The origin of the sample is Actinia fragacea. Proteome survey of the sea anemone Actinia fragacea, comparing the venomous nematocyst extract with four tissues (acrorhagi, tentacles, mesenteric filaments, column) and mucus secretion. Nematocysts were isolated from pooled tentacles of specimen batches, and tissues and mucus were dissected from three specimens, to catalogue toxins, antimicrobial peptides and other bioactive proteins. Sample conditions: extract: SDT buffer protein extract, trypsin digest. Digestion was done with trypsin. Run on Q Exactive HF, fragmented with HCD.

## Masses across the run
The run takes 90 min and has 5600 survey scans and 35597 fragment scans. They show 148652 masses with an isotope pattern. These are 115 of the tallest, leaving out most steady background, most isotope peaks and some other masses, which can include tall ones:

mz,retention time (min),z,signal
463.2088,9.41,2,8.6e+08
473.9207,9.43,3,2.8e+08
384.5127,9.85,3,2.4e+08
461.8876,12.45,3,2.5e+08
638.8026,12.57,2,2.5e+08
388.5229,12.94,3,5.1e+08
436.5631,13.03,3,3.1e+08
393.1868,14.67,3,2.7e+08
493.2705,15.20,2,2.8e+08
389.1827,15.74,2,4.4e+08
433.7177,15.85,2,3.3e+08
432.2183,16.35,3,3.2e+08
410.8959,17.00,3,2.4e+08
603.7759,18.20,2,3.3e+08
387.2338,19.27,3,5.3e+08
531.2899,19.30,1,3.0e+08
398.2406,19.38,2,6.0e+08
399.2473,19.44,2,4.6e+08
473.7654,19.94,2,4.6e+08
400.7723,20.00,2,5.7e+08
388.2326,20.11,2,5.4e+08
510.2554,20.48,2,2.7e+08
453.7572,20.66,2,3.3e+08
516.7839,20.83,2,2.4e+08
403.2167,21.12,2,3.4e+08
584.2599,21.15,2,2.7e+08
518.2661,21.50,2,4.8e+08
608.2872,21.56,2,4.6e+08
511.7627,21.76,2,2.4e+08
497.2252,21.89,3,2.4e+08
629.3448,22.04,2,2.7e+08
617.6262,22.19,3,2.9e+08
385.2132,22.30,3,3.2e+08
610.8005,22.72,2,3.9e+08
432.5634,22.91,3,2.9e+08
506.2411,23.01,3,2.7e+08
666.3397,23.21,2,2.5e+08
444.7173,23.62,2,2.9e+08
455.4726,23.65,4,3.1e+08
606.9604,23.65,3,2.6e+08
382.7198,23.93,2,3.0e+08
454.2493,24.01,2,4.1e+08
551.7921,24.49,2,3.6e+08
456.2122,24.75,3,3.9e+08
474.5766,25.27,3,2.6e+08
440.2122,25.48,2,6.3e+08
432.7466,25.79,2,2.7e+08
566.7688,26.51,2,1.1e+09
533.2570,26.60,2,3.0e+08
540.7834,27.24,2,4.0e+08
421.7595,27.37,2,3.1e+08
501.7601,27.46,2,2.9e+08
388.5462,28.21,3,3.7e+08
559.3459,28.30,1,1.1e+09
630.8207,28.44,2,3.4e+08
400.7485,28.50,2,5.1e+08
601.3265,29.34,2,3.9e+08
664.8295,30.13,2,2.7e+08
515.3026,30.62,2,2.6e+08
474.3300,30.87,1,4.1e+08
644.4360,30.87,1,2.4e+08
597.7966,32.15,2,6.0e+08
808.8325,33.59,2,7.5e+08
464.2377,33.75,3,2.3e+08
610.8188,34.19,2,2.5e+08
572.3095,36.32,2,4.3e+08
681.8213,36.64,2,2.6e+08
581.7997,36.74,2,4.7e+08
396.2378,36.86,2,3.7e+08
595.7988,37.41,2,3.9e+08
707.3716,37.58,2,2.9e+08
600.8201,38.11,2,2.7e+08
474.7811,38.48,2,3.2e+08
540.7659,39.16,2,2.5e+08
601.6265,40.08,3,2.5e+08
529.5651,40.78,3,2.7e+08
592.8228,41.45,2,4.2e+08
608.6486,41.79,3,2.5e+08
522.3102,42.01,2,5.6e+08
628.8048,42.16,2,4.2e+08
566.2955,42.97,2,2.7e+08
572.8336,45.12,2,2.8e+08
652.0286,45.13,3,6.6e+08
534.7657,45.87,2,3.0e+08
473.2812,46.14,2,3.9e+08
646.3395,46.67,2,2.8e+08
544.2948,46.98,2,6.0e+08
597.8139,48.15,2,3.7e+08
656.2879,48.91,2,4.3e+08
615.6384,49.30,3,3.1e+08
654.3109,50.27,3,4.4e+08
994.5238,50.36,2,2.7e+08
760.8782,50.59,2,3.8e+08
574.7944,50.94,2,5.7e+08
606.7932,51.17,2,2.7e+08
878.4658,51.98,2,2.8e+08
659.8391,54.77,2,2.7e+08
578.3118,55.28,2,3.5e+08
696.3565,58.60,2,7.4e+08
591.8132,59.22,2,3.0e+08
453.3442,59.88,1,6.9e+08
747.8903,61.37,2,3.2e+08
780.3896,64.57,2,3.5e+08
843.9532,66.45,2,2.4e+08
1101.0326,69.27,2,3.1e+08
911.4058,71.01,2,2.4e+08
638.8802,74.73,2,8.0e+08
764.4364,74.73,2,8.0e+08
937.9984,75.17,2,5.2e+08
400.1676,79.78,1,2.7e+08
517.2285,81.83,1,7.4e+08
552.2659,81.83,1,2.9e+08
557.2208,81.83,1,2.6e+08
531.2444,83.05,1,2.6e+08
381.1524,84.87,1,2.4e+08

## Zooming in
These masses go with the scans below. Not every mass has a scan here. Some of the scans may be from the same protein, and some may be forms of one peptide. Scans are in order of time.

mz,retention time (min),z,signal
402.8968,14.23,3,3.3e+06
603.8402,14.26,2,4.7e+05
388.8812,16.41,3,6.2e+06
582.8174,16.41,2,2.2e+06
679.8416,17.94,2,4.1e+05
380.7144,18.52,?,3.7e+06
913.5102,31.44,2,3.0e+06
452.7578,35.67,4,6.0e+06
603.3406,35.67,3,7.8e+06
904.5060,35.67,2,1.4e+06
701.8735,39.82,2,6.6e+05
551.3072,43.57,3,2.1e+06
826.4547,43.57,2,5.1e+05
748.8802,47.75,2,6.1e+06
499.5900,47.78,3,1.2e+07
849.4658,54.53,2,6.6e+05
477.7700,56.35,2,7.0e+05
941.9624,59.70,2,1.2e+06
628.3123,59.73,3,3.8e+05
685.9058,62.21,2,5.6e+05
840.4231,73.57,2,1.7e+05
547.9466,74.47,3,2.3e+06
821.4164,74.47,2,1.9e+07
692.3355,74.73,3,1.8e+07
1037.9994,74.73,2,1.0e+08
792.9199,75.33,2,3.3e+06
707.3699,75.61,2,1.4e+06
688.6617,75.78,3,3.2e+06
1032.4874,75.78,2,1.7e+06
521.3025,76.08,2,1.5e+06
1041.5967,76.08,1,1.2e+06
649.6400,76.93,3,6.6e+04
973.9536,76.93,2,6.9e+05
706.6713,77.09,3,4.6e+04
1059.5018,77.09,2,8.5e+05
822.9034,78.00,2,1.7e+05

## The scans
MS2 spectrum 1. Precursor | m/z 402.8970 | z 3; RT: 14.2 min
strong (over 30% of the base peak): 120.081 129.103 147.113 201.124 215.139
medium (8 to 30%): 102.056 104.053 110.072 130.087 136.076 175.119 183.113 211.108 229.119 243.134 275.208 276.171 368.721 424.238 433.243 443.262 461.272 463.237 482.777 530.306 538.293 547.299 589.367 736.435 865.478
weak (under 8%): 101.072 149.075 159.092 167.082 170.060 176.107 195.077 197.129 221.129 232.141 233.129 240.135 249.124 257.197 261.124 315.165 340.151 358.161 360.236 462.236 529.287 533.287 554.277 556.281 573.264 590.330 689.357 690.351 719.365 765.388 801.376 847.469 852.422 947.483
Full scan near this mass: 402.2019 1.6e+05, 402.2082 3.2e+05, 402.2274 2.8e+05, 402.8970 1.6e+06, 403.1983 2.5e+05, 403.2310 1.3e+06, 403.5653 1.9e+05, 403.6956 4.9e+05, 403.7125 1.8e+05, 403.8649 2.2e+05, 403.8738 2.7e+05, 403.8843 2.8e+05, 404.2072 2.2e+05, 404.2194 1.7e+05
Candidate sequences:
- IEVEFKGEKK, probability 0.99
From: Heat shock cognate 71 kDa protein (LOC116288647, A0A6P8HFH9, Actinia tenebrosa)
Peak annotations:
- 102.056: immonium E
- 120.081: immonium F
- 129.103: y1-H2O
- 130.087: y1-NH3
- 147.113: y1
- 201.124: internal-EV-CO
- 211.108: internal-EV-H2O
- 215.139: a2
- 229.119: internal-EV
- 243.134: b2
- 257.197: y2-H2O
- 275.208: y2
- 276.171: internal-FK
- 315.165: internal-KGE
- 340.151: internal-EVE-H2O
- 358.161: internal-EVE
- 368.721: y6++
- 424.238: y7-H2O++
- 433.243: y7++
- 443.262: y4-H2O
- 461.272: y4
- 462.236: internal-EFKG
- 482.777: y8++
- 538.293: y9-H2O++
- 547.299: y9++
- 589.367: y5
- 736.435: y6
- 847.469: y7-H2O
- 865.478: y7

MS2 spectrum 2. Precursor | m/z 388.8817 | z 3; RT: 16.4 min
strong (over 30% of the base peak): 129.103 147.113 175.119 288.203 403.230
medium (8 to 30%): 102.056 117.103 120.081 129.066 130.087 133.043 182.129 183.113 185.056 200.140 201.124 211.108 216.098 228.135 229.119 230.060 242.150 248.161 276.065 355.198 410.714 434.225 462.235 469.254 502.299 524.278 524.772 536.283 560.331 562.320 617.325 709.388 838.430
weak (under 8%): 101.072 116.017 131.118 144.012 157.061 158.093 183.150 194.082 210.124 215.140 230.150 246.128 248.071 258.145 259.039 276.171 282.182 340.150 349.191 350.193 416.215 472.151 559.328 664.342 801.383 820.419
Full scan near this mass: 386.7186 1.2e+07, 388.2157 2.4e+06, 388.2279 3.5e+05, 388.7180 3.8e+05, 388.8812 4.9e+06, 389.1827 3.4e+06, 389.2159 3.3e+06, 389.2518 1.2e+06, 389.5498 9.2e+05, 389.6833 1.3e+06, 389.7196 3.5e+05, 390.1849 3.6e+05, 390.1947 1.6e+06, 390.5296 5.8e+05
Candidate sequences:
- VQVEFKGETK, probability 0.99
From: a variant or close relative of Heat shock cognate 71 kDa protein (LOC116288647, A0A6P8HFH9, Actinia tenebrosa)
Peak annotations:
- 101.072: immonium Q
- 102.056: immonium E
- 120.081: immonium F
- 129.103: y1-H2O
- 130.087: y1-NH3
- 147.113: y1
- 200.140: a2
- 210.124: b2-H2O
- 211.108: b2-NH3
- 228.135: b2
- 230.150: y2-H2O
- 248.161: y2
- 355.198: y6++
- 410.714: y7-H2O++
- 416.215: y4-H2O
- 434.225: y4
- 462.235: internal-EFKG
- 469.254: y8++
- 524.278: y9-H2O++
- 524.772: y9-NH3++
- 562.320: y5
- 709.388: y6
- 820.419: y7-H2O
- 838.430: y7

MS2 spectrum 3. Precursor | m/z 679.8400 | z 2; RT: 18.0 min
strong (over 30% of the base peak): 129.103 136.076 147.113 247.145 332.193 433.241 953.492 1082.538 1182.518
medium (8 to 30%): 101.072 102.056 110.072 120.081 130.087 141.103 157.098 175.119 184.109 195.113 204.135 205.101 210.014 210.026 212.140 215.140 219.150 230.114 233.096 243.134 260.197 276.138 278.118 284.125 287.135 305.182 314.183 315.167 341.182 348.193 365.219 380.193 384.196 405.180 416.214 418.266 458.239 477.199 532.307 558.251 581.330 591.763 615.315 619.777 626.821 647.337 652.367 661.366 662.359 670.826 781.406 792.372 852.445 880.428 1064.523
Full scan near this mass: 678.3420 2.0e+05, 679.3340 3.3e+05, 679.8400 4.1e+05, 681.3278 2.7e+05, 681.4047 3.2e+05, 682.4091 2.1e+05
Candidate sequences:
- M[Oxidation]KETAEAYLGTK with an M+1 precursor, probability 0.99
From: Heat shock cognate 71 kDa protein (LOC116288647, A0A6P8HFH9, Actinia tenebrosa)
Peak annotations:
- 102.056: immonium E
- 129.103: y1-H2O
- 130.087: y1-NH3
- 136.076: immonium Y
- 147.113: y1
- 212.140: b2-CH4SO
- 276.138: b2
- 305.182: y3
- 341.182: b3-CH4SO
- 348.193: internal-AYL
- 405.180: b3
- 418.266: y4
- 581.330: y5
- 647.337: p-CH4SO++
- 652.367: y6
- 670.826: p-NH3++
- 781.406: y7
- 852.445: y8
- 953.492: y9
- 1064.523: y10-H2O
- 1082.538: y10

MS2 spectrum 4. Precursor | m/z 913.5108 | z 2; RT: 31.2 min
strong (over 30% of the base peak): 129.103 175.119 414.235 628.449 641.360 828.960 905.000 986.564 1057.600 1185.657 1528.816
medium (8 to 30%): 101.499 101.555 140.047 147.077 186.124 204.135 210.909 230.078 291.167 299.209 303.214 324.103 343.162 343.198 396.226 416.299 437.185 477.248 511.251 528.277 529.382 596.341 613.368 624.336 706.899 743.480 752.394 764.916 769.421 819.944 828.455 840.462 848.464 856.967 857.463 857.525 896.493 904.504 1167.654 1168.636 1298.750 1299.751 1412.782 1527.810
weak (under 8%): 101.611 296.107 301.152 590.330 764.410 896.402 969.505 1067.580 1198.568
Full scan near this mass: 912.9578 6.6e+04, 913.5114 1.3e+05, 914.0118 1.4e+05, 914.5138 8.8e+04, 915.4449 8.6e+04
Candidate sequences:
- KGNIDIYTYTQILKR, probability 0.60
- KGNIDYITYTQILKR, probability 0.10
- KGINDYITYTQILKR, probability 0.05
The peaks leave doubt about the order of one residue pair.
Peak annotations, assuming the first:
- 175.119: y1
- 186.124: b2
- 303.214: y2
- 343.162: internal-NID
- 343.198: internal-TQI
- 396.226: b4-NH3
- 416.299: y3
- 511.251: b5-NH3
- 528.277: b5
- 529.382: y4
- 613.368: a6
- 624.336: b6-NH3
- 641.360: b6
- 840.462: y14-H2O++
- 904.504: p-H2O++
- 905.000: p-NH3++
- 1167.654: y9-H2O
- 1168.636: y9-NH3
- 1185.657: y9
- 1298.750: y10
- 1299.751: y10 13C

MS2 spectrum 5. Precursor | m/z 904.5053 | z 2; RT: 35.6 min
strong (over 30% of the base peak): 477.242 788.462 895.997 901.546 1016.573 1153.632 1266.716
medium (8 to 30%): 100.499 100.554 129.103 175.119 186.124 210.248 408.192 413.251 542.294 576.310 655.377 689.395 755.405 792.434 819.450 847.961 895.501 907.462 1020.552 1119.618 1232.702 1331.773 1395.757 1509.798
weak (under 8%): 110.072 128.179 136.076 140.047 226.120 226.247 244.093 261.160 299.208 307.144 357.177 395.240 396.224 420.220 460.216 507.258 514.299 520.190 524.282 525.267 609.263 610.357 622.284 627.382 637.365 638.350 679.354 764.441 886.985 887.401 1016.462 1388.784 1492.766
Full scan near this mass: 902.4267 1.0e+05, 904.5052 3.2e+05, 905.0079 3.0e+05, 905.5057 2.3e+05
Candidate sequences:
- LGKNEIHDIVLVGGSTR, probability 0.99
From: Heat shock cognate 71 kDa protein (LOC116288647, A0A6P8HFH9, Actinia tenebrosa)
Peak annotations:
- 110.072: immonium H
- 175.119: y1
- 186.124: internal-GK
- 244.093: internal-NE
- 299.208: b3
- 357.177: internal-NEI
- 395.240: b4-H2O
- 396.224: b4-NH3
- 413.251: b4
- 420.220: y4
- 460.216: y5-NH3
- 477.242: y5
- 514.299: a5
- 524.282: b5-H2O
- 525.267: b5-NH3
- 542.294: b5
- 576.310: y6
- 627.382: a6
- 637.365: b6-H2O
- 638.350: b6-NH3
- 655.377: b6
- 689.395: y7
- 755.405: y14++
- 764.441: a7
- 788.462: y8
- 792.434: b7
- 819.450: y15++
- 847.961: y16++
- 895.501: p-H2O++
- 895.997: p-NH3++
- 901.546: y9
- 907.462: b8
- 1016.573: y10
- 1020.552: b9
- 1119.618: b10
- 1153.632: y11
- 1232.702: b11
- 1266.716: y12
- 1331.773: b12
- 1388.784: b13
- 1395.757: y13
- 1492.766: y14-NH3
- 1509.798: y14

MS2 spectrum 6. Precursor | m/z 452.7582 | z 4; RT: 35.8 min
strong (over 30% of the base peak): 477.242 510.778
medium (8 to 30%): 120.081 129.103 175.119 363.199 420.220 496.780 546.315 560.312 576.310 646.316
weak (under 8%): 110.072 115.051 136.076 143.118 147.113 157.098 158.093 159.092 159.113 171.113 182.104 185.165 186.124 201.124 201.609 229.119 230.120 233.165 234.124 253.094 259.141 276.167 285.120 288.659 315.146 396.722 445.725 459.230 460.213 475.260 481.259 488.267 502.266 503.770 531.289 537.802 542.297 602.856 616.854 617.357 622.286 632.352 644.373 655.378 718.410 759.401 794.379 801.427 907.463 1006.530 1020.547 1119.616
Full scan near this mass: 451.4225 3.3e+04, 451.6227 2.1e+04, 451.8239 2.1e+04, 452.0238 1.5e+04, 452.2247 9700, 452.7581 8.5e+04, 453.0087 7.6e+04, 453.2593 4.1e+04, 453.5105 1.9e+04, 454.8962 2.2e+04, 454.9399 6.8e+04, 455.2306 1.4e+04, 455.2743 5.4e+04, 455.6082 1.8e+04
Same neutral mass as scan 5, in a different charge state and at about the same time. Recurring here: scan 5's b6, b8, b9, b10, y1, y4, y5 and y6.
Candidate sequences:
- LGKNEIHDIVLVGGSTR, probability 0.99
From: Heat shock cognate 71 kDa protein (LOC116288647, A0A6P8HFH9, Actinia tenebrosa)
Peak annotations:
- 110.072: immonium H
- 115.051: internal-GG
- 129.103: internal-VG-CO
- 143.118: a2
- 157.098: internal-VG
- 158.093: y1-NH3
- 171.113: b2
- 175.119: y1
- 182.104: y3++
- 186.124: internal-GK
- 201.124: internal-DI-CO
- 201.609: y4-H2O++
- 229.119: internal-DI
- 230.120: y5-H2O++
- 253.094: internal-HD
- 259.141: y2-NH3
- 276.167: y2
- 288.659: y6++
- 363.199: y3
- 396.722: b7++
- 420.220: y4
- 445.725: b8-NH3++
- 459.230: y5-H2O
- 460.213: y5-NH3
- 477.242: y5
- 502.266: b9-NH3++
- 510.778: b9++
- 542.297: b5
- 560.312: b10++
- 576.310: y6
- 616.854: b11++
- 617.357: b11++ 13C
- 655.378: b6
- 907.463: b8
- 1020.547: b9
- 1119.616: b10

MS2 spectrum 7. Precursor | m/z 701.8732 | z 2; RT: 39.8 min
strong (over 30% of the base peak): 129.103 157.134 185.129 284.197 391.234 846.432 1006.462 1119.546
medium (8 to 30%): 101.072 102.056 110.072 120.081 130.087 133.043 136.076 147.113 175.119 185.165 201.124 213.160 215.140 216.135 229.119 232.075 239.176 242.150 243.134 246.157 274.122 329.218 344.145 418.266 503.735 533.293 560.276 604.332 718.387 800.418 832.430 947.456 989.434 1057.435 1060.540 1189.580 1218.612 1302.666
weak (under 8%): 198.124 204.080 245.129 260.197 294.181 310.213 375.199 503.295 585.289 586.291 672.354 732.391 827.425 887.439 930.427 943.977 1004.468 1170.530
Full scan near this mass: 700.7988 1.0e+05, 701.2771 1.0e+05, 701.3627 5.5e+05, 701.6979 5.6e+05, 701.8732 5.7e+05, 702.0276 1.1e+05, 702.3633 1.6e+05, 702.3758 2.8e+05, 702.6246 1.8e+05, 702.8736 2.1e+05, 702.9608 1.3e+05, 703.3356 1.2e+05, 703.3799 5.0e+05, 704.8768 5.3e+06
Candidate sequences:
- ALVLC[Carbamidomethyl]NQADSALK, probability 0.99
From: Rac guanine nucleotide exchange factor JJ-like (LOC116295773, A0A6P8I3R4, Actinia tenebrosa)
Peak annotations:
- 101.072: immonium Q
- 129.103: y1-H2O
- 130.087: y1-NH3
- 133.043: immonium C(cam)
- 147.113: y1
- 157.134: a2
- 185.129: b2
- 185.165: internal-LV-CO
- 213.160: internal-LV
- 260.197: y2
- 274.122: internal-LC[Carbamidomethyl]
- 284.197: b3
- 418.266: y4
- 503.735: y9++
- 533.293: y5
- 560.276: y10++
- 604.332: y6
- 732.391: y7
- 846.432: y8
- 989.434: y9-NH3
- 1006.462: y9
- 1119.546: y10
- 1218.612: y11

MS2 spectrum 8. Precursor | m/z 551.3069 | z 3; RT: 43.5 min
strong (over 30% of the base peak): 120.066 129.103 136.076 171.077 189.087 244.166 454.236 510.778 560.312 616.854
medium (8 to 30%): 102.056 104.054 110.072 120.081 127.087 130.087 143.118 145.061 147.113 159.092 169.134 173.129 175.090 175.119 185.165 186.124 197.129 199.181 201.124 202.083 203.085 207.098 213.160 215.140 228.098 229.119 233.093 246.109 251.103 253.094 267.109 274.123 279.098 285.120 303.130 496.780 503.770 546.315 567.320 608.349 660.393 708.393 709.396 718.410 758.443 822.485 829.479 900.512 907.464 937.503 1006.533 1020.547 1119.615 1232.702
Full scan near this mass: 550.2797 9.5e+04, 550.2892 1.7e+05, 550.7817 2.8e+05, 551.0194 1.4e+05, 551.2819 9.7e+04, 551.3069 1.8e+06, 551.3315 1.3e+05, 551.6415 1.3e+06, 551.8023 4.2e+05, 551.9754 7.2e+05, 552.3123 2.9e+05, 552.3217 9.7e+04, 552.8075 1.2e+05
Relative to scan 5, the neutral mass is about 156.10 Da lighter. Recurring here: scan 5's b8, b9, b10 and b11.
Candidate sequences:
- LGKNEIHDIVLVGGST, probability 0.90
From: Heat shock cognate 71 kDa protein (LOC116288647, A0A6P8HFH9, Actinia tenebrosa)
Peak annotations:
- 102.056: y1-H2O
- 110.072: immonium H
- 120.066: y1
- 143.118: a2
- 189.087: y2-H2O
- 202.083: internal-GGS
- 207.098: y2
- 246.109: y3-H2O
- 303.130: y4-H2O
- 454.236: b8++
- 510.778: b9++
- 560.312: b10++
- 616.854: b11++
- 907.464: b8
- 1020.547: b9
- 1119.615: b10
- 1232.702: b11

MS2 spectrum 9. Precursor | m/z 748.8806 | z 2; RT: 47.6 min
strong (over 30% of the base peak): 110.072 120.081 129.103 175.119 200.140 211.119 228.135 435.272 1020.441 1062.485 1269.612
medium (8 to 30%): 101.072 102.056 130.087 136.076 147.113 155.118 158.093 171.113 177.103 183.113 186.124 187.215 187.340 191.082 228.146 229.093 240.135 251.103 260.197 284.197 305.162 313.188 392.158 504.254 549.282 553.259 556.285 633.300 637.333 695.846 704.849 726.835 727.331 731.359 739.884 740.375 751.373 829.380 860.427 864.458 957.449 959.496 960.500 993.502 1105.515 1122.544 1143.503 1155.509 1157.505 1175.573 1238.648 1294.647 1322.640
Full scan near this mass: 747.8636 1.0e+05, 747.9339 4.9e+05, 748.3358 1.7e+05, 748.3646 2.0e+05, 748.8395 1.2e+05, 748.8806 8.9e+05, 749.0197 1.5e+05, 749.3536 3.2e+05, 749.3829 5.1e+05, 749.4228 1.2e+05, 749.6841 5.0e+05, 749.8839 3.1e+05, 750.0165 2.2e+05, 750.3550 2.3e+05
Candidate sequences:
- ARFEELNSDLFR, probability 0.99
From: Heat shock cognate 71 kDa protein (LOC116288647, A0A6P8HFH9, Actinia tenebrosa)
Peak annotations:
- 102.056: immonium E
- 120.081: immonium F
- 158.093: y1-NH3
- 175.119: y1
- 200.140: internal-LN-CO
- 211.119: b2-NH3
- 228.135: internal-LN
- 228.146: b2
- 305.162: y2-NH3
- 435.272: y3
- 504.254: b4
- 553.259: y9-NH3++
- 633.300: b5
- 637.333: y5
- 704.849: y11-NH3++
- 751.373: y6
- 860.427: b7
- 864.458: y7
- 993.502: y8
- 1062.485: b9
- 1105.515: y9-NH3
- 1122.544: y9
- 1175.573: b10
- 1269.612: y10
- 1294.647: a11
- 1322.640: b11

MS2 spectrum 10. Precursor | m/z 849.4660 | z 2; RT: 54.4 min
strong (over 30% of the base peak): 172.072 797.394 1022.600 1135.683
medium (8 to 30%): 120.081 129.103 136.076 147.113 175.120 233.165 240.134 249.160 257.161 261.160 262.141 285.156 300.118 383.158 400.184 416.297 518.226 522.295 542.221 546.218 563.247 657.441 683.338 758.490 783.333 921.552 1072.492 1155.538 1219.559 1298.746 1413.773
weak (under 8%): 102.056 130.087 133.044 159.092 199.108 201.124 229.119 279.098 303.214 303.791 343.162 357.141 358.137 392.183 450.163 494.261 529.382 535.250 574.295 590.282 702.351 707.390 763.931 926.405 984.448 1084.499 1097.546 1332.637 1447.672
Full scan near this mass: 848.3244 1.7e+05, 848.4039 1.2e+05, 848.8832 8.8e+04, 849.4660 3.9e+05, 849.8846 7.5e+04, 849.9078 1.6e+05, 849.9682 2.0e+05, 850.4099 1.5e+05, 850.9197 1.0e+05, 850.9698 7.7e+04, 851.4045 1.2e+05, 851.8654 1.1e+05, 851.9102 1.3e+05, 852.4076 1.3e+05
Candidate sequences:
- GNIDYITYTQILKR, probability 0.99
From: Myosin regulatory light polypeptide 9-like (LOC116302469, A0A6P8ILE7, Actinia tenebrosa)
Peak annotations:
- 136.076: immonium Y
- 172.072: b2
- 175.120: y1
- 201.124: internal-ID-CO
- 229.119: internal-ID
- 257.161: a3
- 279.098: internal-DY
- 285.156: b3
- 303.214: y2
- 343.162: internal-NID
- 383.158: b4-NH3
- 392.183: internal-IDY
- 400.184: b4
- 416.297: y3
- 529.382: y4
- 535.250: a5
- 546.218: b5-NH3
- 563.247: b5
- 657.441: y5
- 707.390: y11++
- 758.490: y6
- 763.931: y12++
- 921.552: y7
- 1022.600: y8
- 1135.683: y9
- 1298.746: y10
- 1413.773: y11

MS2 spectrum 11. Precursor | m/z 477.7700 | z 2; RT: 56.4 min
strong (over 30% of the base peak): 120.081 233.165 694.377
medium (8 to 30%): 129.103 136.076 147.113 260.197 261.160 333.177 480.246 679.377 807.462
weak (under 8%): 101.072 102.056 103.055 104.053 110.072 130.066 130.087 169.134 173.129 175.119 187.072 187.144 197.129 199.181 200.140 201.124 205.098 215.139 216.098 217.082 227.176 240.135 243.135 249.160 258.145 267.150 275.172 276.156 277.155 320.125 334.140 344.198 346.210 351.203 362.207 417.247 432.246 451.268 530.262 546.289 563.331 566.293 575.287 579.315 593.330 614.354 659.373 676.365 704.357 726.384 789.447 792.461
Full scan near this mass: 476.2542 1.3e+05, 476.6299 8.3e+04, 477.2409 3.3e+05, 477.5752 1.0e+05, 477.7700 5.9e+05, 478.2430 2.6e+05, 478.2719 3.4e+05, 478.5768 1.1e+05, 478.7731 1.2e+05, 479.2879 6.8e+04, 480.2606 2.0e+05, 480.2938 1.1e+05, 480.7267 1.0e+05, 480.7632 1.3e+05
Candidate sequences:
- FLTLFGEK, probability 0.99
From: Myosin regulatory light polypeptide 9-like (LOC116302469, A0A6P8ILE7, Actinia tenebrosa)
Peak annotations:
- 102.056: immonium E
- 120.081: immonium F
- 129.103: y1-H2O
- 130.087: y1-NH3
- 147.113: y1
- 187.072: internal-GE
- 187.144: internal-LT-CO
- 197.129: internal-LT-H2O
- 205.098: internal-FG
- 215.139: internal-LT
- 233.165: a2
- 258.145: y2-H2O
- 261.160: b2
- 276.156: y2
- 333.177: y3
- 334.140: internal-FGE
- 344.198: b3-H2O
- 362.207: b3
- 480.246: y4
- 593.330: y5
- 676.365: y6-H2O
- 679.377: b6
- 694.377: y6
- 789.447: y7-H2O
- 807.462: y7

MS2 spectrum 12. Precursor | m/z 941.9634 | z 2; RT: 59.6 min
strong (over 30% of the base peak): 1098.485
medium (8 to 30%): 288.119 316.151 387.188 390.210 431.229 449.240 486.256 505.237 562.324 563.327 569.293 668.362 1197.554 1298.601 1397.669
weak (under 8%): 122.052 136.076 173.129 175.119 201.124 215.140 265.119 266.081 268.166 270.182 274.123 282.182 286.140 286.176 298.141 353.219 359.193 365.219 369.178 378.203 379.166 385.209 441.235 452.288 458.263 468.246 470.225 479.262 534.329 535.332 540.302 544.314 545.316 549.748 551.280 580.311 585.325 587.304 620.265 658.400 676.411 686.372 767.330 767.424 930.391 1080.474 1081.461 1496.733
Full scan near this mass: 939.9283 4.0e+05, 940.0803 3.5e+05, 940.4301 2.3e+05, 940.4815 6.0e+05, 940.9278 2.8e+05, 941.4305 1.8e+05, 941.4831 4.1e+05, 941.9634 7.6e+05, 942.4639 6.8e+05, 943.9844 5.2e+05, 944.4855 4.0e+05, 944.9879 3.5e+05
Candidate sequences:
- VTDAVVTVPAYFN[Deamidated]DSQR, probability 0.99
From: Heat shock cognate 71 kDa protein (LOC116288647, A0A6P8HFH9, Actinia tenebrosa)
Peak annotations:
- 136.076: immonium Y
- 173.129: a2
- 175.119: y1
- 201.124: b2
- 268.166: internal-VPA
- 270.182: internal-AVV
- 286.140: internal-DAV
- 288.119: internal-TDA
- 298.141: b3-H2O
- 316.151: b3
- 359.193: a4
- 369.178: b4-H2O
- 385.209: internal-DAVV
- 387.188: b4
- 390.210: y3
- 431.229: internal-VPAY
- 458.263: a5
- 468.246: b5-H2O
- 486.256: b5
- 505.237: y4
- 549.748: y9++
- 585.325: b6
- 620.265: y5
- 668.362: b7-H2O
- 686.372: b7
- 767.330: y6
- 767.424: b8-H2O
- 930.391: y7
- 1080.474: y9-H2O
- 1081.461: y9-NH3
- 1098.485: y9
- 1197.554: y10
- 1298.601: y11
- 1397.669: y12
- 1496.733: y13

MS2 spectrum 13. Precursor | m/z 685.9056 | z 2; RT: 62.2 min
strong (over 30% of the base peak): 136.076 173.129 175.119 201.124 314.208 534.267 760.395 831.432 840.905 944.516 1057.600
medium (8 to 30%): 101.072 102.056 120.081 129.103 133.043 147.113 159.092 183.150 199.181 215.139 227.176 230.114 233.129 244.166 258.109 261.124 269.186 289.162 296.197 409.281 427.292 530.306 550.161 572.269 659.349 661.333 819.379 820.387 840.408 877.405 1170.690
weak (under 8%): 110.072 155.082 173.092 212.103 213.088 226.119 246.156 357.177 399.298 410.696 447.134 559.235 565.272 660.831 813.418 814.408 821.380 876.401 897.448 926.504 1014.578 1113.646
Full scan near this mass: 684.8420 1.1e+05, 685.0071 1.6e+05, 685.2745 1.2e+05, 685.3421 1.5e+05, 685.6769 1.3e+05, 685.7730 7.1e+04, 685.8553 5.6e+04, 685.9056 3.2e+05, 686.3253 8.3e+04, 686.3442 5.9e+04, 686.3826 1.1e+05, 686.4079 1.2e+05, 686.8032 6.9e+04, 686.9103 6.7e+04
Candidate sequences:
- SLILLATEQLNR, probability 0.99
From: Rac guanine nucleotide exchange factor JJ-like (LOC116295773, A0A6P8I3R4, Actinia tenebrosa)
Peak annotations:
- 101.072: immonium Q
- 102.056: immonium E
- 155.082: internal-AT-H2O
- 173.092: internal-AT
- 173.129: a2
- 175.119: y1
- 199.181: internal-LI-CO
- 201.124: b2
- 227.176: internal-LI
- 230.114: internal-EQ-CO
- 258.109: internal-EQ
- 289.162: y2
- 296.197: b3-H2O
- 314.208: b3
- 399.298: a4
- 409.281: b4-H2O
- 427.292: b4
- 530.306: y4
- 659.349: y5
- 760.395: y6
- 813.418: y7-H2O
- 814.408: y7-NH3
- 831.432: y7
- 926.504: y8-H2O
- 944.516: y8
- 1057.600: y9
- 1170.690: y10

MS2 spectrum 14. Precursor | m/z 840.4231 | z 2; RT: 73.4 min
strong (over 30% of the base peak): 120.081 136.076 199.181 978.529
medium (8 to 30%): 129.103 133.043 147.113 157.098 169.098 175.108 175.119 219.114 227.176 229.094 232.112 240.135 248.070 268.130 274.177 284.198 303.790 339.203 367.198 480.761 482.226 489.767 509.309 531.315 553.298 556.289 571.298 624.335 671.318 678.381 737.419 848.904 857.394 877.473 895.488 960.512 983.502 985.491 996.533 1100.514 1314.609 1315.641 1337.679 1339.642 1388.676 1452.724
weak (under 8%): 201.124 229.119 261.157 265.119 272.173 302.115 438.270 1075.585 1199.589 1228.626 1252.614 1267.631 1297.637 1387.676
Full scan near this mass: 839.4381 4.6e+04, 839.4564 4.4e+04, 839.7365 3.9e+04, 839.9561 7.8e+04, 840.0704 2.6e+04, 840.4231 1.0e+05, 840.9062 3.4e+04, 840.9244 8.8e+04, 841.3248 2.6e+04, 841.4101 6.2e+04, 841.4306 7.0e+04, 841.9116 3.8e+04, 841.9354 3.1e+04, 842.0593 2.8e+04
Candidate sequences:
- APAVGIDLGTTYSC[Carbamidomethyl]VGV, probability 0.99
From: Heat shock cognate 71 kDa protein (LOC116288647, A0A6P8HFH9, Actinia tenebrosa)
Peak annotations:
- 133.043: immonium C(cam)
- 136.076: immonium Y
- 157.098: y2-H2O
- 169.098: b2
- 175.108: y2
- 240.135: b3
- 274.177: y3
- 339.203: b4
- 438.270: internal-PAVGI
- 509.309: b6
- 553.298: internal-PAVGID
- 624.335: b7
- 737.419: b8
- 877.473: b10-H2O
- 895.488: b10
- 978.529: b11-H2O
- 996.533: b11
- 1228.626: b13-H2O

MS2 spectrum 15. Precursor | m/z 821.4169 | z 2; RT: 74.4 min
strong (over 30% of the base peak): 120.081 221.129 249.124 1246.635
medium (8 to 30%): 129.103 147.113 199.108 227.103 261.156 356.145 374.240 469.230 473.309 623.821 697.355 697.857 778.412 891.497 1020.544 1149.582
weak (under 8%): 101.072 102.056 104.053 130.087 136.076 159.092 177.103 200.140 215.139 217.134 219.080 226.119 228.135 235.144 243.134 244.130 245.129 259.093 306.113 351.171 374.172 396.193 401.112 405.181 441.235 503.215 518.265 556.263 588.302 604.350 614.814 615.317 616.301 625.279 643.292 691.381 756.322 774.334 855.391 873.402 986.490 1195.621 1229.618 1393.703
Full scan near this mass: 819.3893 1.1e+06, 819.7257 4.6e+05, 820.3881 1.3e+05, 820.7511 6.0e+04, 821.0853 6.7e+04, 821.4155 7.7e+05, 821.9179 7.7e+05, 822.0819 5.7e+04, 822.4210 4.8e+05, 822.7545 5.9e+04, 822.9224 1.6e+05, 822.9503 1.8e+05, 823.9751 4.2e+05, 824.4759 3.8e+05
Candidate sequences:
- TFFPEEISSMVLNK, probability 0.99
From: a variant or close relative of Heat shock cognate 71 kDa protein (LOC116288647, A0A6P8HFH9, Actinia tenebrosa)
Peak annotations:
- 102.056: immonium E
- 104.053: immonium M
- 120.081: immonium F
- 129.103: y1-H2O
- 130.087: y1-NH3
- 147.113: y1
- 199.108: internal-PE-CO
- 200.140: internal-LN-CO
- 215.139: internal-EI-CO
- 217.134: internal-FP-CO
- 219.080: internal-SM
- 221.129: a2
- 227.103: internal-PE
- 228.135: internal-LN
- 243.134: internal-EI
- 244.130: y2-NH3
- 245.129: internal-FP
- 249.124: b2
- 259.093: internal-EE
- 261.156: y2
- 306.113: internal-SSM
- 356.145: internal-PEE
- 374.172: internal-FPE
- 374.240: y3
- 396.193: b3
- 405.181: internal-SSMV
- 469.230: internal-PEEI
- 473.309: y4
- 503.215: internal-FPEE
- 556.263: internal-PEEIS
- 604.350: y5
- 614.814: y11-H2O++
- 615.317: y11-H2O++ 13C
- 623.821: y11++
- 643.292: internal-PEEISS
- 691.381: y6
- 697.355: y12++
- 697.857: y12++ 13C
- 778.412: y7
- 891.497: y8
- 1020.544: y9
- 1149.582: y10
- 1229.618: y11-NH3
- 1246.635: y11
- 1393.703: y12

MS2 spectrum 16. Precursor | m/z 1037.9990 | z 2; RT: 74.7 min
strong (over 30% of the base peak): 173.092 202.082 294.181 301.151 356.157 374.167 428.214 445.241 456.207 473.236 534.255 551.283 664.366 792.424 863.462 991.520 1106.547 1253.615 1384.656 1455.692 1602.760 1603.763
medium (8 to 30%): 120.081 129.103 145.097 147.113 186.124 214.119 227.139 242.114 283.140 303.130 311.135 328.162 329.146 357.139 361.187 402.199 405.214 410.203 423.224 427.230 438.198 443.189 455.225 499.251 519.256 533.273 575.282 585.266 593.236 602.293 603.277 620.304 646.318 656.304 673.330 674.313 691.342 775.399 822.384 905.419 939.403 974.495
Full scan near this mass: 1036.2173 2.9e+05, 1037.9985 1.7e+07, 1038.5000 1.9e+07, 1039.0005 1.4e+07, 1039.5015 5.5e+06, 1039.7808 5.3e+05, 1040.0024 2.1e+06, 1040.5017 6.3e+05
Candidate sequences:
- ATSNVFAMFDQAQIQEFK, probability 0.99
From: Myosin regulatory light polypeptide 9-like (LOC116302469, A0A6P8ILE7, Actinia tenebrosa)
Peak annotations:
- 120.081: immonium F
- 129.103: y1-H2O
- 145.097: a2
- 147.113: y1
- 173.092: b2
- 186.124: internal-NV-CO
- 202.082: internal-SN
- 214.119: internal-NV
- 242.114: b3-H2O
- 283.140: internal-SNV-H2O
- 294.181: y2
- 301.151: internal-SNV
- 303.130: internal-TSN
- 328.162: internal-QAQ
- 356.157: b4-H2O
- 357.139: b4-NH3
- 361.187: internal-NVF
- 374.167: b4
- 402.199: internal-TSNV
- 405.214: y3-H2O
- 423.224: y3
- 443.189: internal-DQAQ
- 445.241: a5
- 455.225: b5-H2O
- 456.207: b5-NH3
- 473.236: b5
- 499.251: internal-QIQE
- 533.273: y4-H2O
- 534.255: y4-NH3
- 551.283: y4
- 602.293: b6-H2O
- 603.277: b6-NH3
- 620.304: b6
- 664.366: y5
- 673.330: b7-H2O
- 674.313: b7-NH3
- 691.342: b7
- 775.399: y6-NH3
- 792.424: y6
- 822.384: b8
- 863.462: y7
- 974.495: y8-NH3
- 991.520: y8
- 1106.547: y9
- 1253.615: y10
- 1384.656: y11
- 1455.692: y12
- 1602.760: y13
- 1603.763: y13 13C

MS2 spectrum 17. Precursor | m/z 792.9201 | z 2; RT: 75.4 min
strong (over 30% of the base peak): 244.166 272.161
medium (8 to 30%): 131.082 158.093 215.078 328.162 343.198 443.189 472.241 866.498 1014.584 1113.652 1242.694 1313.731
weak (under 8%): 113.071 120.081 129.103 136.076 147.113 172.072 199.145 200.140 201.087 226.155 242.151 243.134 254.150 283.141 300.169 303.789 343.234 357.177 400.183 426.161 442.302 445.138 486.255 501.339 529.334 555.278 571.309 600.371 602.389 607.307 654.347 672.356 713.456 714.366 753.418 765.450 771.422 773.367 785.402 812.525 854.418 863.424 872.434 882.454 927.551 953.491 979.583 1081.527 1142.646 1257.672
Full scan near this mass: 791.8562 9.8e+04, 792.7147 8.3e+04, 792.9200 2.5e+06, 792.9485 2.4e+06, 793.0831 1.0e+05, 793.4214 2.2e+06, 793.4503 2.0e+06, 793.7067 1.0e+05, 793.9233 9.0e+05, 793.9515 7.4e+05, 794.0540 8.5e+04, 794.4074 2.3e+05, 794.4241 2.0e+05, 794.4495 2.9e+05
Candidate sequences:
- [Carbamyl]-GNIDYITYTQILK, probability 0.85
From: Myosin regulatory light polypeptide 9-like (LOC116302469, A0A6P8ILE7, Actinia tenebrosa)
Peak annotations:
- 129.103: y1-H2O
- 136.076: immonium Y
- 147.113: y1
- 215.078: b2
- 300.169: a3
- 328.162: b3
- 426.161: b4-NH3
- 443.189: b4
- 501.339: y4
- 602.389: y5
- 765.450: y6
- 866.498: y7
- 979.583: y8
- 1142.646: y9
- 1257.672: y10

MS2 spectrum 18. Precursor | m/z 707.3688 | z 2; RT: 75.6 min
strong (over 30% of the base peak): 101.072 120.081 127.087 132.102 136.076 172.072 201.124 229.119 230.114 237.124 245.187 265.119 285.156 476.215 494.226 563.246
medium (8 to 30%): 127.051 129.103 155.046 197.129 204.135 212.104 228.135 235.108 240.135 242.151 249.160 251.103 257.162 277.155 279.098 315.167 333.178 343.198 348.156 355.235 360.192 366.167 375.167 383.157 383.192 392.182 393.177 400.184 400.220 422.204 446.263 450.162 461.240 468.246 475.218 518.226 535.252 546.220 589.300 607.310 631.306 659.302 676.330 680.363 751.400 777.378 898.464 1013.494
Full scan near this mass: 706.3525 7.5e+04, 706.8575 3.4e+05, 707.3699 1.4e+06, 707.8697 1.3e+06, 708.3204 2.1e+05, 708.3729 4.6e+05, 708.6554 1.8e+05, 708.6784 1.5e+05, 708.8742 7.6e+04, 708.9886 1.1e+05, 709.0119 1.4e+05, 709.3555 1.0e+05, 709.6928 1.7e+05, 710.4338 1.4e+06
Relative to scan 10, this peptide measures about 284.19 Da lighter. The peaks in common include that scan's b2, b3, b4 and b5. Shifted by that mass: scan 10's y3 to 132.102 (y1 here), y4 to 245.187 (y2 here).
Candidate sequences:
- GNIDYITYTQIL, probability 0.99
From: Myosin regulatory light polypeptide 9-like (LOC116302469, A0A6P8ILE7, Actinia tenebrosa)
Peak annotations:
- 101.072: immonium Q
- 132.102: y1
- 136.076: immonium Y
- 155.046: b2-NH3
- 172.072: b2
- 245.187: y2
- 257.162: a3
- 285.156: b3
- 343.198: internal-TQI
- 348.156: internal-TYT-H2O
- 355.235: y3-H2O
- 366.167: internal-TYT
- 375.167: internal-YTQ-H2O
- 383.157: b4-NH3
- 392.182: internal-IDY
- 393.177: internal-YTQ
- 400.184: b4
- 494.226: internal-TYTQ
- 535.252: a5
- 546.220: b5-NH3
- 563.246: b5
- 659.302: b6-NH3
- 676.330: b6
- 777.378: b7

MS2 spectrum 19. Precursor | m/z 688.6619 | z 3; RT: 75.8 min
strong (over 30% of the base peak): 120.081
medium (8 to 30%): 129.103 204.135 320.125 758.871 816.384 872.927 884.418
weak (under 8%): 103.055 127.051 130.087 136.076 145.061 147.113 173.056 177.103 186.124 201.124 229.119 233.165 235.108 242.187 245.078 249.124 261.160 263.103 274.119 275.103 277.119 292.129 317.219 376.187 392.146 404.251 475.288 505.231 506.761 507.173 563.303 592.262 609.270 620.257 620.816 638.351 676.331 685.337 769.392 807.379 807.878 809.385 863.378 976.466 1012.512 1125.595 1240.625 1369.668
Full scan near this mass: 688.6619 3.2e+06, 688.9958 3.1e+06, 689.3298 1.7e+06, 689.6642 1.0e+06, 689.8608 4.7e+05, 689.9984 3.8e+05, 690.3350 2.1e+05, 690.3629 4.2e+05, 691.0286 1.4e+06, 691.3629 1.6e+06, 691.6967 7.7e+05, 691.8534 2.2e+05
Candidate sequences:
- DGFIDFEDLKDMYASLGK, probability 0.99
From: Myosin regulatory light polypeptide 9-like (LOC116302469, A0A6P8ILE7, Actinia tenebrosa)
Peak annotations:
- 120.081: immonium F
- 129.103: y1-H2O
- 130.087: y1-NH3
- 136.076: immonium Y
- 145.061: a2
- 147.113: y1
- 173.056: b2
- 186.124: y2-H2O
- 201.124: internal-SL
- 204.135: y2
- 229.119: internal-ID
- 233.165: internal-FI-CO
- 235.108: internal-YA
- 242.187: internal-LK
- 245.078: internal-ED
- 249.124: internal-FE-CO
- 261.160: internal-FI
- 263.103: internal-DF
- 277.119: internal-FE
- 292.129: a3
- 317.219: y3
- 320.125: b3
- 376.187: internal-FID
- 392.146: internal-DFE
- 404.251: y4
- 475.288: y5
- 505.231: internal-IDFE
- 506.761: y9++
- 507.173: internal-DFED
- 563.303: y10++
- 620.816: y11++
- 638.351: y6
- 676.331: y12-H2O++
- 685.337: y12++
- 758.871: y13++
- 769.392: y7
- 807.379: y14-H2O++
- 807.878: y14-NH3++
- 816.384: y14++
- 872.927: y15++
- 884.418: y8
- 1012.512: y9
- 1125.595: y10
- 1240.625: y11
- 1369.668: y12

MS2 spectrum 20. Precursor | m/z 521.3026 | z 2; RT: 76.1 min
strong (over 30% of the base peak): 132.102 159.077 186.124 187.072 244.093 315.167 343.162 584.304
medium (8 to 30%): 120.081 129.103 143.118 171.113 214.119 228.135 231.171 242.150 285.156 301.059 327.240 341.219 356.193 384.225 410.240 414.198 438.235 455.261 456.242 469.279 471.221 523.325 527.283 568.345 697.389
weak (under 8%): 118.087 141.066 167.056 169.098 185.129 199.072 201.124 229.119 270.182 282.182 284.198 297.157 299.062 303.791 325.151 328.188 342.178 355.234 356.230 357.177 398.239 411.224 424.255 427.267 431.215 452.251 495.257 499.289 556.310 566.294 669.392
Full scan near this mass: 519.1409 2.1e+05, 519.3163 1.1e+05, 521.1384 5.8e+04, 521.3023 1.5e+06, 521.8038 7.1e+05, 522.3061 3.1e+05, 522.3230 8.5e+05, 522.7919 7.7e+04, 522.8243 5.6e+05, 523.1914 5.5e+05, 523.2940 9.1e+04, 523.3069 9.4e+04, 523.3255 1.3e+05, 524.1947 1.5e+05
Candidate sequences:
- DAGVIAGINVL, probability 0.99
From: Heat shock cognate 71 kDa protein (LOC116288647, A0A6P8HFH9, Actinia tenebrosa)
Peak annotations:
- 132.102: y1
- 143.118: internal-GI-CO
- 159.077: a2
- 171.113: internal-GI
- 185.129: internal-IA
- 186.124: internal-NV-CO
- 187.072: b2
- 214.119: internal-NV
- 228.135: internal-IN
- 231.171: y2
- 242.150: internal-IAG
- 244.093: b3
- 270.182: internal-GVI
- 284.198: internal-VIA
- 285.156: internal-GIN
- 315.167: a4
- 325.151: b4-H2O
- 328.188: y3-NH3
- 341.219: internal-AGVI
- 343.162: b4
- 355.234: internal-IAGI
- 356.193: internal-AGIN
- 384.225: internal-GINV
- 438.235: b5-H2O
- 456.242: b5
- 499.289: a6
- 527.283: b6
- 556.310: a7
- 566.294: b7-H2O
- 584.304: b7
- 669.392: a8
- 697.389: b8

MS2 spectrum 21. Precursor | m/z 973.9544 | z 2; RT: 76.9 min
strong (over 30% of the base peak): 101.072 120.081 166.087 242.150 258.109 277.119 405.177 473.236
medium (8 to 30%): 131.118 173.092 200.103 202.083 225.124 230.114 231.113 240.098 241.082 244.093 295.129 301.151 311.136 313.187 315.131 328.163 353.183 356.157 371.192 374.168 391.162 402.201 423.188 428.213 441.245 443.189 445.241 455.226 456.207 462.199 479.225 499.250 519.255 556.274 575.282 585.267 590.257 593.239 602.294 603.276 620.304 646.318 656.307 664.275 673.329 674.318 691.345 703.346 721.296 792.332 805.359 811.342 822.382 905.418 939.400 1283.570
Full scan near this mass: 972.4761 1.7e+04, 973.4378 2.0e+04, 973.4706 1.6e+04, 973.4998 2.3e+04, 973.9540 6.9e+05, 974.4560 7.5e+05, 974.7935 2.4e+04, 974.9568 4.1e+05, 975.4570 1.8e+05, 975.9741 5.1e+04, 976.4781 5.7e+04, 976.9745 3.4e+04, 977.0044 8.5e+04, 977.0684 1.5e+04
Relative to scan 16, the neutral mass is about 128.09 Da lighter. The peaks in common include that scan's b2, b4, b5, b6, b7 and b8. Shifted by that mass: that scan's y2 to 166.087 (y1 here), y3 to 295.129 (y2 here), y4 to 423.188 (y3 here).
Candidate sequences:
- ATSNVFAMFDQAQIQEF, probability 0.99
From: Myosin regulatory light polypeptide 9-like (LOC116302469, A0A6P8ILE7, Actinia tenebrosa)
Peak annotations:
- 101.072: immonium Q
- 120.081: immonium F
- 166.087: y1
- 173.092: b2
- 200.103: internal-QA
- 202.083: internal-SN
- 230.114: internal-QE-CO
- 240.098: internal-QE-H2O
- 242.150: internal-QI
- 244.093: internal-DQ
- 258.109: internal-QE
- 277.119: y2-H2O
- 295.129: y2
- 301.151: internal-SNV
- 313.187: internal-AQI
- 315.131: internal-DQA
- 328.163: internal-QAQ
- 353.183: internal-IQE-H2O
- 356.157: b4-H2O
- 371.192: internal-IQE
- 374.168: b4
- 391.162: internal-FDQ
- 402.201: internal-TSNV
- 405.177: y3-H2O
- 423.188: y3
- 441.245: internal-QAQI
- 443.189: internal-DQAQ
- 445.241: a5
- 455.226: b5-H2O
- 456.207: b5-NH3
- 462.199: internal-FDQA
- 473.236: b5
- 499.250: internal-QIQE
- 602.294: b6-H2O
- 603.276: b6-NH3
- 620.304: b6
- 646.318: y5-H2O
- 673.329: b7-H2O
- 674.318: b7-NH3
- 691.345: b7
- 805.359: b8-NH3
- 822.382: b8
- 1283.570: b12

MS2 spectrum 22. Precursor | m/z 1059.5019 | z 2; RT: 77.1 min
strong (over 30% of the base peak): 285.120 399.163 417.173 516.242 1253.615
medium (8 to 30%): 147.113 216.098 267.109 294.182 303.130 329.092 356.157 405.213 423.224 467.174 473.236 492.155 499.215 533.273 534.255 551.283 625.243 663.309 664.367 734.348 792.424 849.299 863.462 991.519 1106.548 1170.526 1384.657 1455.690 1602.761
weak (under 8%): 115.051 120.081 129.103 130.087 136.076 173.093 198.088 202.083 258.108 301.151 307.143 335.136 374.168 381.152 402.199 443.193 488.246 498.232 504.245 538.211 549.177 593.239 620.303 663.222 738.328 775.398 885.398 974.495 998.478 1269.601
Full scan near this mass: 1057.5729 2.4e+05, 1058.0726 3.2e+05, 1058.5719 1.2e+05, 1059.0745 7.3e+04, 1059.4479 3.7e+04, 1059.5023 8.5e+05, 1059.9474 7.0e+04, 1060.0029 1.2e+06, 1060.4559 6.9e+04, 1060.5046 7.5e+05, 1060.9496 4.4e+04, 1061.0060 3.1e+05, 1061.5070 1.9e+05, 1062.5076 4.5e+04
Compared with scan 16, this peptide measures about 43.01 Da heavier. The peaks in common include that scan's y6, y7, y8, y9, y10, y11, y12 and y13. Moved by the same mass: that scan's b2 to 216.098, b4 to 417.173, b5 to 516.242, b6 to 663.309, b7 to 734.348.
Candidate sequences:
- [Carbamyl]-ATSNVFAMFDQAQIQEFK, probability 0.90
From: Myosin regulatory light polypeptide 9-like (LOC116302469, A0A6P8ILE7, Actinia tenebrosa)
Peak annotations:
- 115.051: b1
- 120.081: immonium F
- 129.103: y1-H2O
- 130.087: y1-NH3
- 147.113: y1
- 198.088: b2-H2O
- 202.083: internal-SN
- 216.098: b2
- 258.108: internal-QE
- 285.120: b3-H2O
- 294.182: y2
- 301.151: internal-SNV
- 303.130: b3
- 399.163: b4-H2O
- 402.199: internal-TSNV
- 405.213: y3-H2O
- 417.173: b4
- 423.224: y3
- 488.246: a5
- 498.232: b5-H2O
- 499.215: b5-NH3
- 516.242: b5
- 533.273: y4-H2O
- 534.255: y4-NH3
- 551.283: y4
- 663.309: b6
- 664.367: y5
- 734.348: b7
- 775.398: y6-NH3
- 792.424: y6
- 863.462: y7
- 974.495: y8-NH3
- 991.519: y8
- 1106.548: y9
- 1253.615: y10
- 1384.657: y11
- 1455.690: y12
- 1602.761: y13

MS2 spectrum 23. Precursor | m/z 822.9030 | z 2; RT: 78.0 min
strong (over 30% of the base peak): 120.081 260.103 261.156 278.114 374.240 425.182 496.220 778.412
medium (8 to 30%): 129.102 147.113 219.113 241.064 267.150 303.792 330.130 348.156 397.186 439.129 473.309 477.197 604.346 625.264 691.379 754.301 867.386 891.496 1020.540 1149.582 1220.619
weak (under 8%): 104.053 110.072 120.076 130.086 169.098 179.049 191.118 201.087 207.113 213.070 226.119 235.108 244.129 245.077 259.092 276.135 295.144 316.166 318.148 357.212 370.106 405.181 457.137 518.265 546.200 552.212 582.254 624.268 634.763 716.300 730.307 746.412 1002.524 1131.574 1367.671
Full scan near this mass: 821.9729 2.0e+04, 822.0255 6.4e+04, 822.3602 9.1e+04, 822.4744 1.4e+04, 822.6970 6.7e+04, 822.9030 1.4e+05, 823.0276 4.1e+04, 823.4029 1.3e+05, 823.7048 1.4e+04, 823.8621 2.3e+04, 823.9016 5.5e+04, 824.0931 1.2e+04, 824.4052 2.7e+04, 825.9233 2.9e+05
Candidate sequences:
- [Carbamyl]-SFFAEEISSMVLNK, probability 0.90
From: Heat shock cognate 71 kDa protein (LOC116288647, A0A6P8HFH9, Actinia tenebrosa)
Peak annotations:
- 104.053: immonium M
- 120.081: immonium F
- 129.102: y1-H2O
- 130.086: y1-NH3
- 147.113: y1
- 191.118: internal-FA-CO
- 201.087: internal-AE
- 219.113: internal-FA
- 244.129: y2-NH3
- 259.092: internal-EE
- 260.103: b2-H2O
- 261.156: y2
- 267.150: internal-FF-CO
- 278.114: b2
- 295.144: internal-FF
- 318.148: internal-SMV
- 330.130: internal-AEE
- 348.156: internal-FAE
- 357.212: y3-NH3
- 374.240: y3
- 397.186: a3
- 405.181: internal-SSMV
- 425.182: b3
- 473.309: y4
- 477.197: internal-FAEE
- 496.220: b4
- 604.346: y5
- 625.264: b5
- 691.379: y6
- 754.301: b6
- 778.412: y7
- 867.386: b7
- 891.496: y8
- 1002.524: y9-H2O
- 1020.540: y9
- 1131.574: y10-H2O
- 1149.582: y10
- 1220.619: y11

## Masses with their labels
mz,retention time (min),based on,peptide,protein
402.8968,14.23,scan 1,IEVEFKGEKK,Heat shock cognate 71 kDa protein (A0A6P8HFH9)
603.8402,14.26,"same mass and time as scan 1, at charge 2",IEVEFKGEKK,Heat shock cognate 71 kDa protein (A0A6P8HFH9)
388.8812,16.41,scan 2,VQVEFKGETK,a variant or close relative of Heat shock cognate 71 kDa protein (A0A6P8HFH9)
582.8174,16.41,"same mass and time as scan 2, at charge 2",VQVEFKGETK,a variant or close relative of Heat shock cognate 71 kDa protein (A0A6P8HFH9)
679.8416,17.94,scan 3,M[Oxidation]KETAEAYLGTK with an M+1 precursor,Heat shock cognate 71 kDa protein (A0A6P8HFH9)
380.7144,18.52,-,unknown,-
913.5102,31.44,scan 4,KGNIDIYTYTQILKR (uncertain),-
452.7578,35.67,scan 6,LGKNEIHDIVLVGGSTR,Heat shock cognate 71 kDa protein (A0A6P8HFH9)
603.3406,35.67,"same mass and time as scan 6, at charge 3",LGKNEIHDIVLVGGSTR,Heat shock cognate 71 kDa protein (A0A6P8HFH9)
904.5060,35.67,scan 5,LGKNEIHDIVLVGGSTR,Heat shock cognate 71 kDa protein (A0A6P8HFH9)
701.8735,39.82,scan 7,ALVLC[Carbamidomethyl]NQADSALK,Rac guanine nucleotide exchange factor JJ-like (A0A6P8I3R4)
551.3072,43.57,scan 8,LGKNEIHDIVLVGGST,Heat shock cognate 71 kDa protein (A0A6P8HFH9)
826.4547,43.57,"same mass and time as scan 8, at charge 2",LGKNEIHDIVLVGGST,Heat shock cognate 71 kDa protein (A0A6P8HFH9)
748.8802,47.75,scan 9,ARFEELNSDLFR,Heat shock cognate 71 kDa protein (A0A6P8HFH9)
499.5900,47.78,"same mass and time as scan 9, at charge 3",ARFEELNSDLFR,Heat shock cognate 71 kDa protein (A0A6P8HFH9)
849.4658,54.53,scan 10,GNIDYITYTQILKR,Myosin regulatory light polypeptide 9-like (A0A6P8ILE7)
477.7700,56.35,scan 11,FLTLFGEK,Myosin regulatory light polypeptide 9-like (A0A6P8ILE7)
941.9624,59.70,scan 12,VTDAVVTVPAYFN[Deamidated]DSQR,Heat shock cognate 71 kDa protein (A0A6P8HFH9)
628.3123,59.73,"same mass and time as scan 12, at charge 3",VTDAVVTVPAYFN[Deamidated]DSQR,Heat shock cognate 71 kDa protein (A0A6P8HFH9)
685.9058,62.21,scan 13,SLILLATEQLNR,Rac guanine nucleotide exchange factor JJ-like (A0A6P8I3R4)
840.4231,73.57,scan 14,APAVGIDLGTTYSC[Carbamidomethyl]VGV,Heat shock cognate 71 kDa protein (A0A6P8HFH9)
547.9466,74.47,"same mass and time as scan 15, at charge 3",TFFPEEISSMVLNK,a variant or close relative of Heat shock cognate 71 kDa protein (A0A6P8HFH9)
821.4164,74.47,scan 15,TFFPEEISSMVLNK,a variant or close relative of Heat shock cognate 71 kDa protein (A0A6P8HFH9)
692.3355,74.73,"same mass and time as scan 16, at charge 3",ATSNVFAMFDQAQIQEFK,Myosin regulatory light polypeptide 9-like (A0A6P8ILE7)
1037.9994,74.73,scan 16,ATSNVFAMFDQAQIQEFK,Myosin regulatory light polypeptide 9-like (A0A6P8ILE7)
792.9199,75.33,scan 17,[Carbamyl]-GNIDYITYTQILK,Myosin regulatory light polypeptide 9-like (A0A6P8ILE7)
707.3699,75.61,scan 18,GNIDYITYTQIL,Myosin regulatory light polypeptide 9-like (A0A6P8ILE7)
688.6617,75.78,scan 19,DGFIDFEDLKDMYASLGK,Myosin regulatory light polypeptide 9-like (A0A6P8ILE7)
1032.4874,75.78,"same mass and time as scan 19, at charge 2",DGFIDFEDLKDMYASLGK,Myosin regulatory light polypeptide 9-like (A0A6P8ILE7)
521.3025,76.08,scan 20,DAGVIAGINVL,Heat shock cognate 71 kDa protein (A0A6P8HFH9)
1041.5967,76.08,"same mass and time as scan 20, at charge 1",DAGVIAGINVL,Heat shock cognate 71 kDa protein (A0A6P8HFH9)
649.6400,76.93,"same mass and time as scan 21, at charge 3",ATSNVFAMFDQAQIQEF,Myosin regulatory light polypeptide 9-like (A0A6P8ILE7)
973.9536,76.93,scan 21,ATSNVFAMFDQAQIQEF,Myosin regulatory light polypeptide 9-like (A0A6P8ILE7)
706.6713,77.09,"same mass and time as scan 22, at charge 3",[Carbamyl]-ATSNVFAMFDQAQIQEFK,Myosin regulatory light polypeptide 9-like (A0A6P8ILE7)
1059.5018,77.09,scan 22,[Carbamyl]-ATSNVFAMFDQAQIQEFK,Myosin regulatory light polypeptide 9-like (A0A6P8ILE7)
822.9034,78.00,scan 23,[Carbamyl]-SFFAEEISSMVLNK,Heat shock cognate 71 kDa protein (A0A6P8HFH9)

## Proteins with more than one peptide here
- Scans 1, 2, 3, 5, 6, 8, 9, 12, 14, 15, 20 and 23: 11 peptides of Heat shock cognate 71 kDa protein (LOC116288647, A0A6P8HFH9, Actinia tenebrosa) or of its close relatives.
- Scans 7 and 13: 2 peptides of Rac guanine nucleotide exchange factor JJ-like (LOC116295773, A0A6P8I3R4, Actinia tenebrosa). These scans cover residues 121-133 and 137-148 of its 1101 residues.
- Scans 10, 11, 16, 17, 18, 19, 21 and 22: 7 peptides of Myosin regulatory light polypeptide 9-like (LOC116302469, A0A6P8ILE7, Actinia tenebrosa). These scans cover residues 17-34, 45-62, 86-93 and 152-165 of its 177 residues.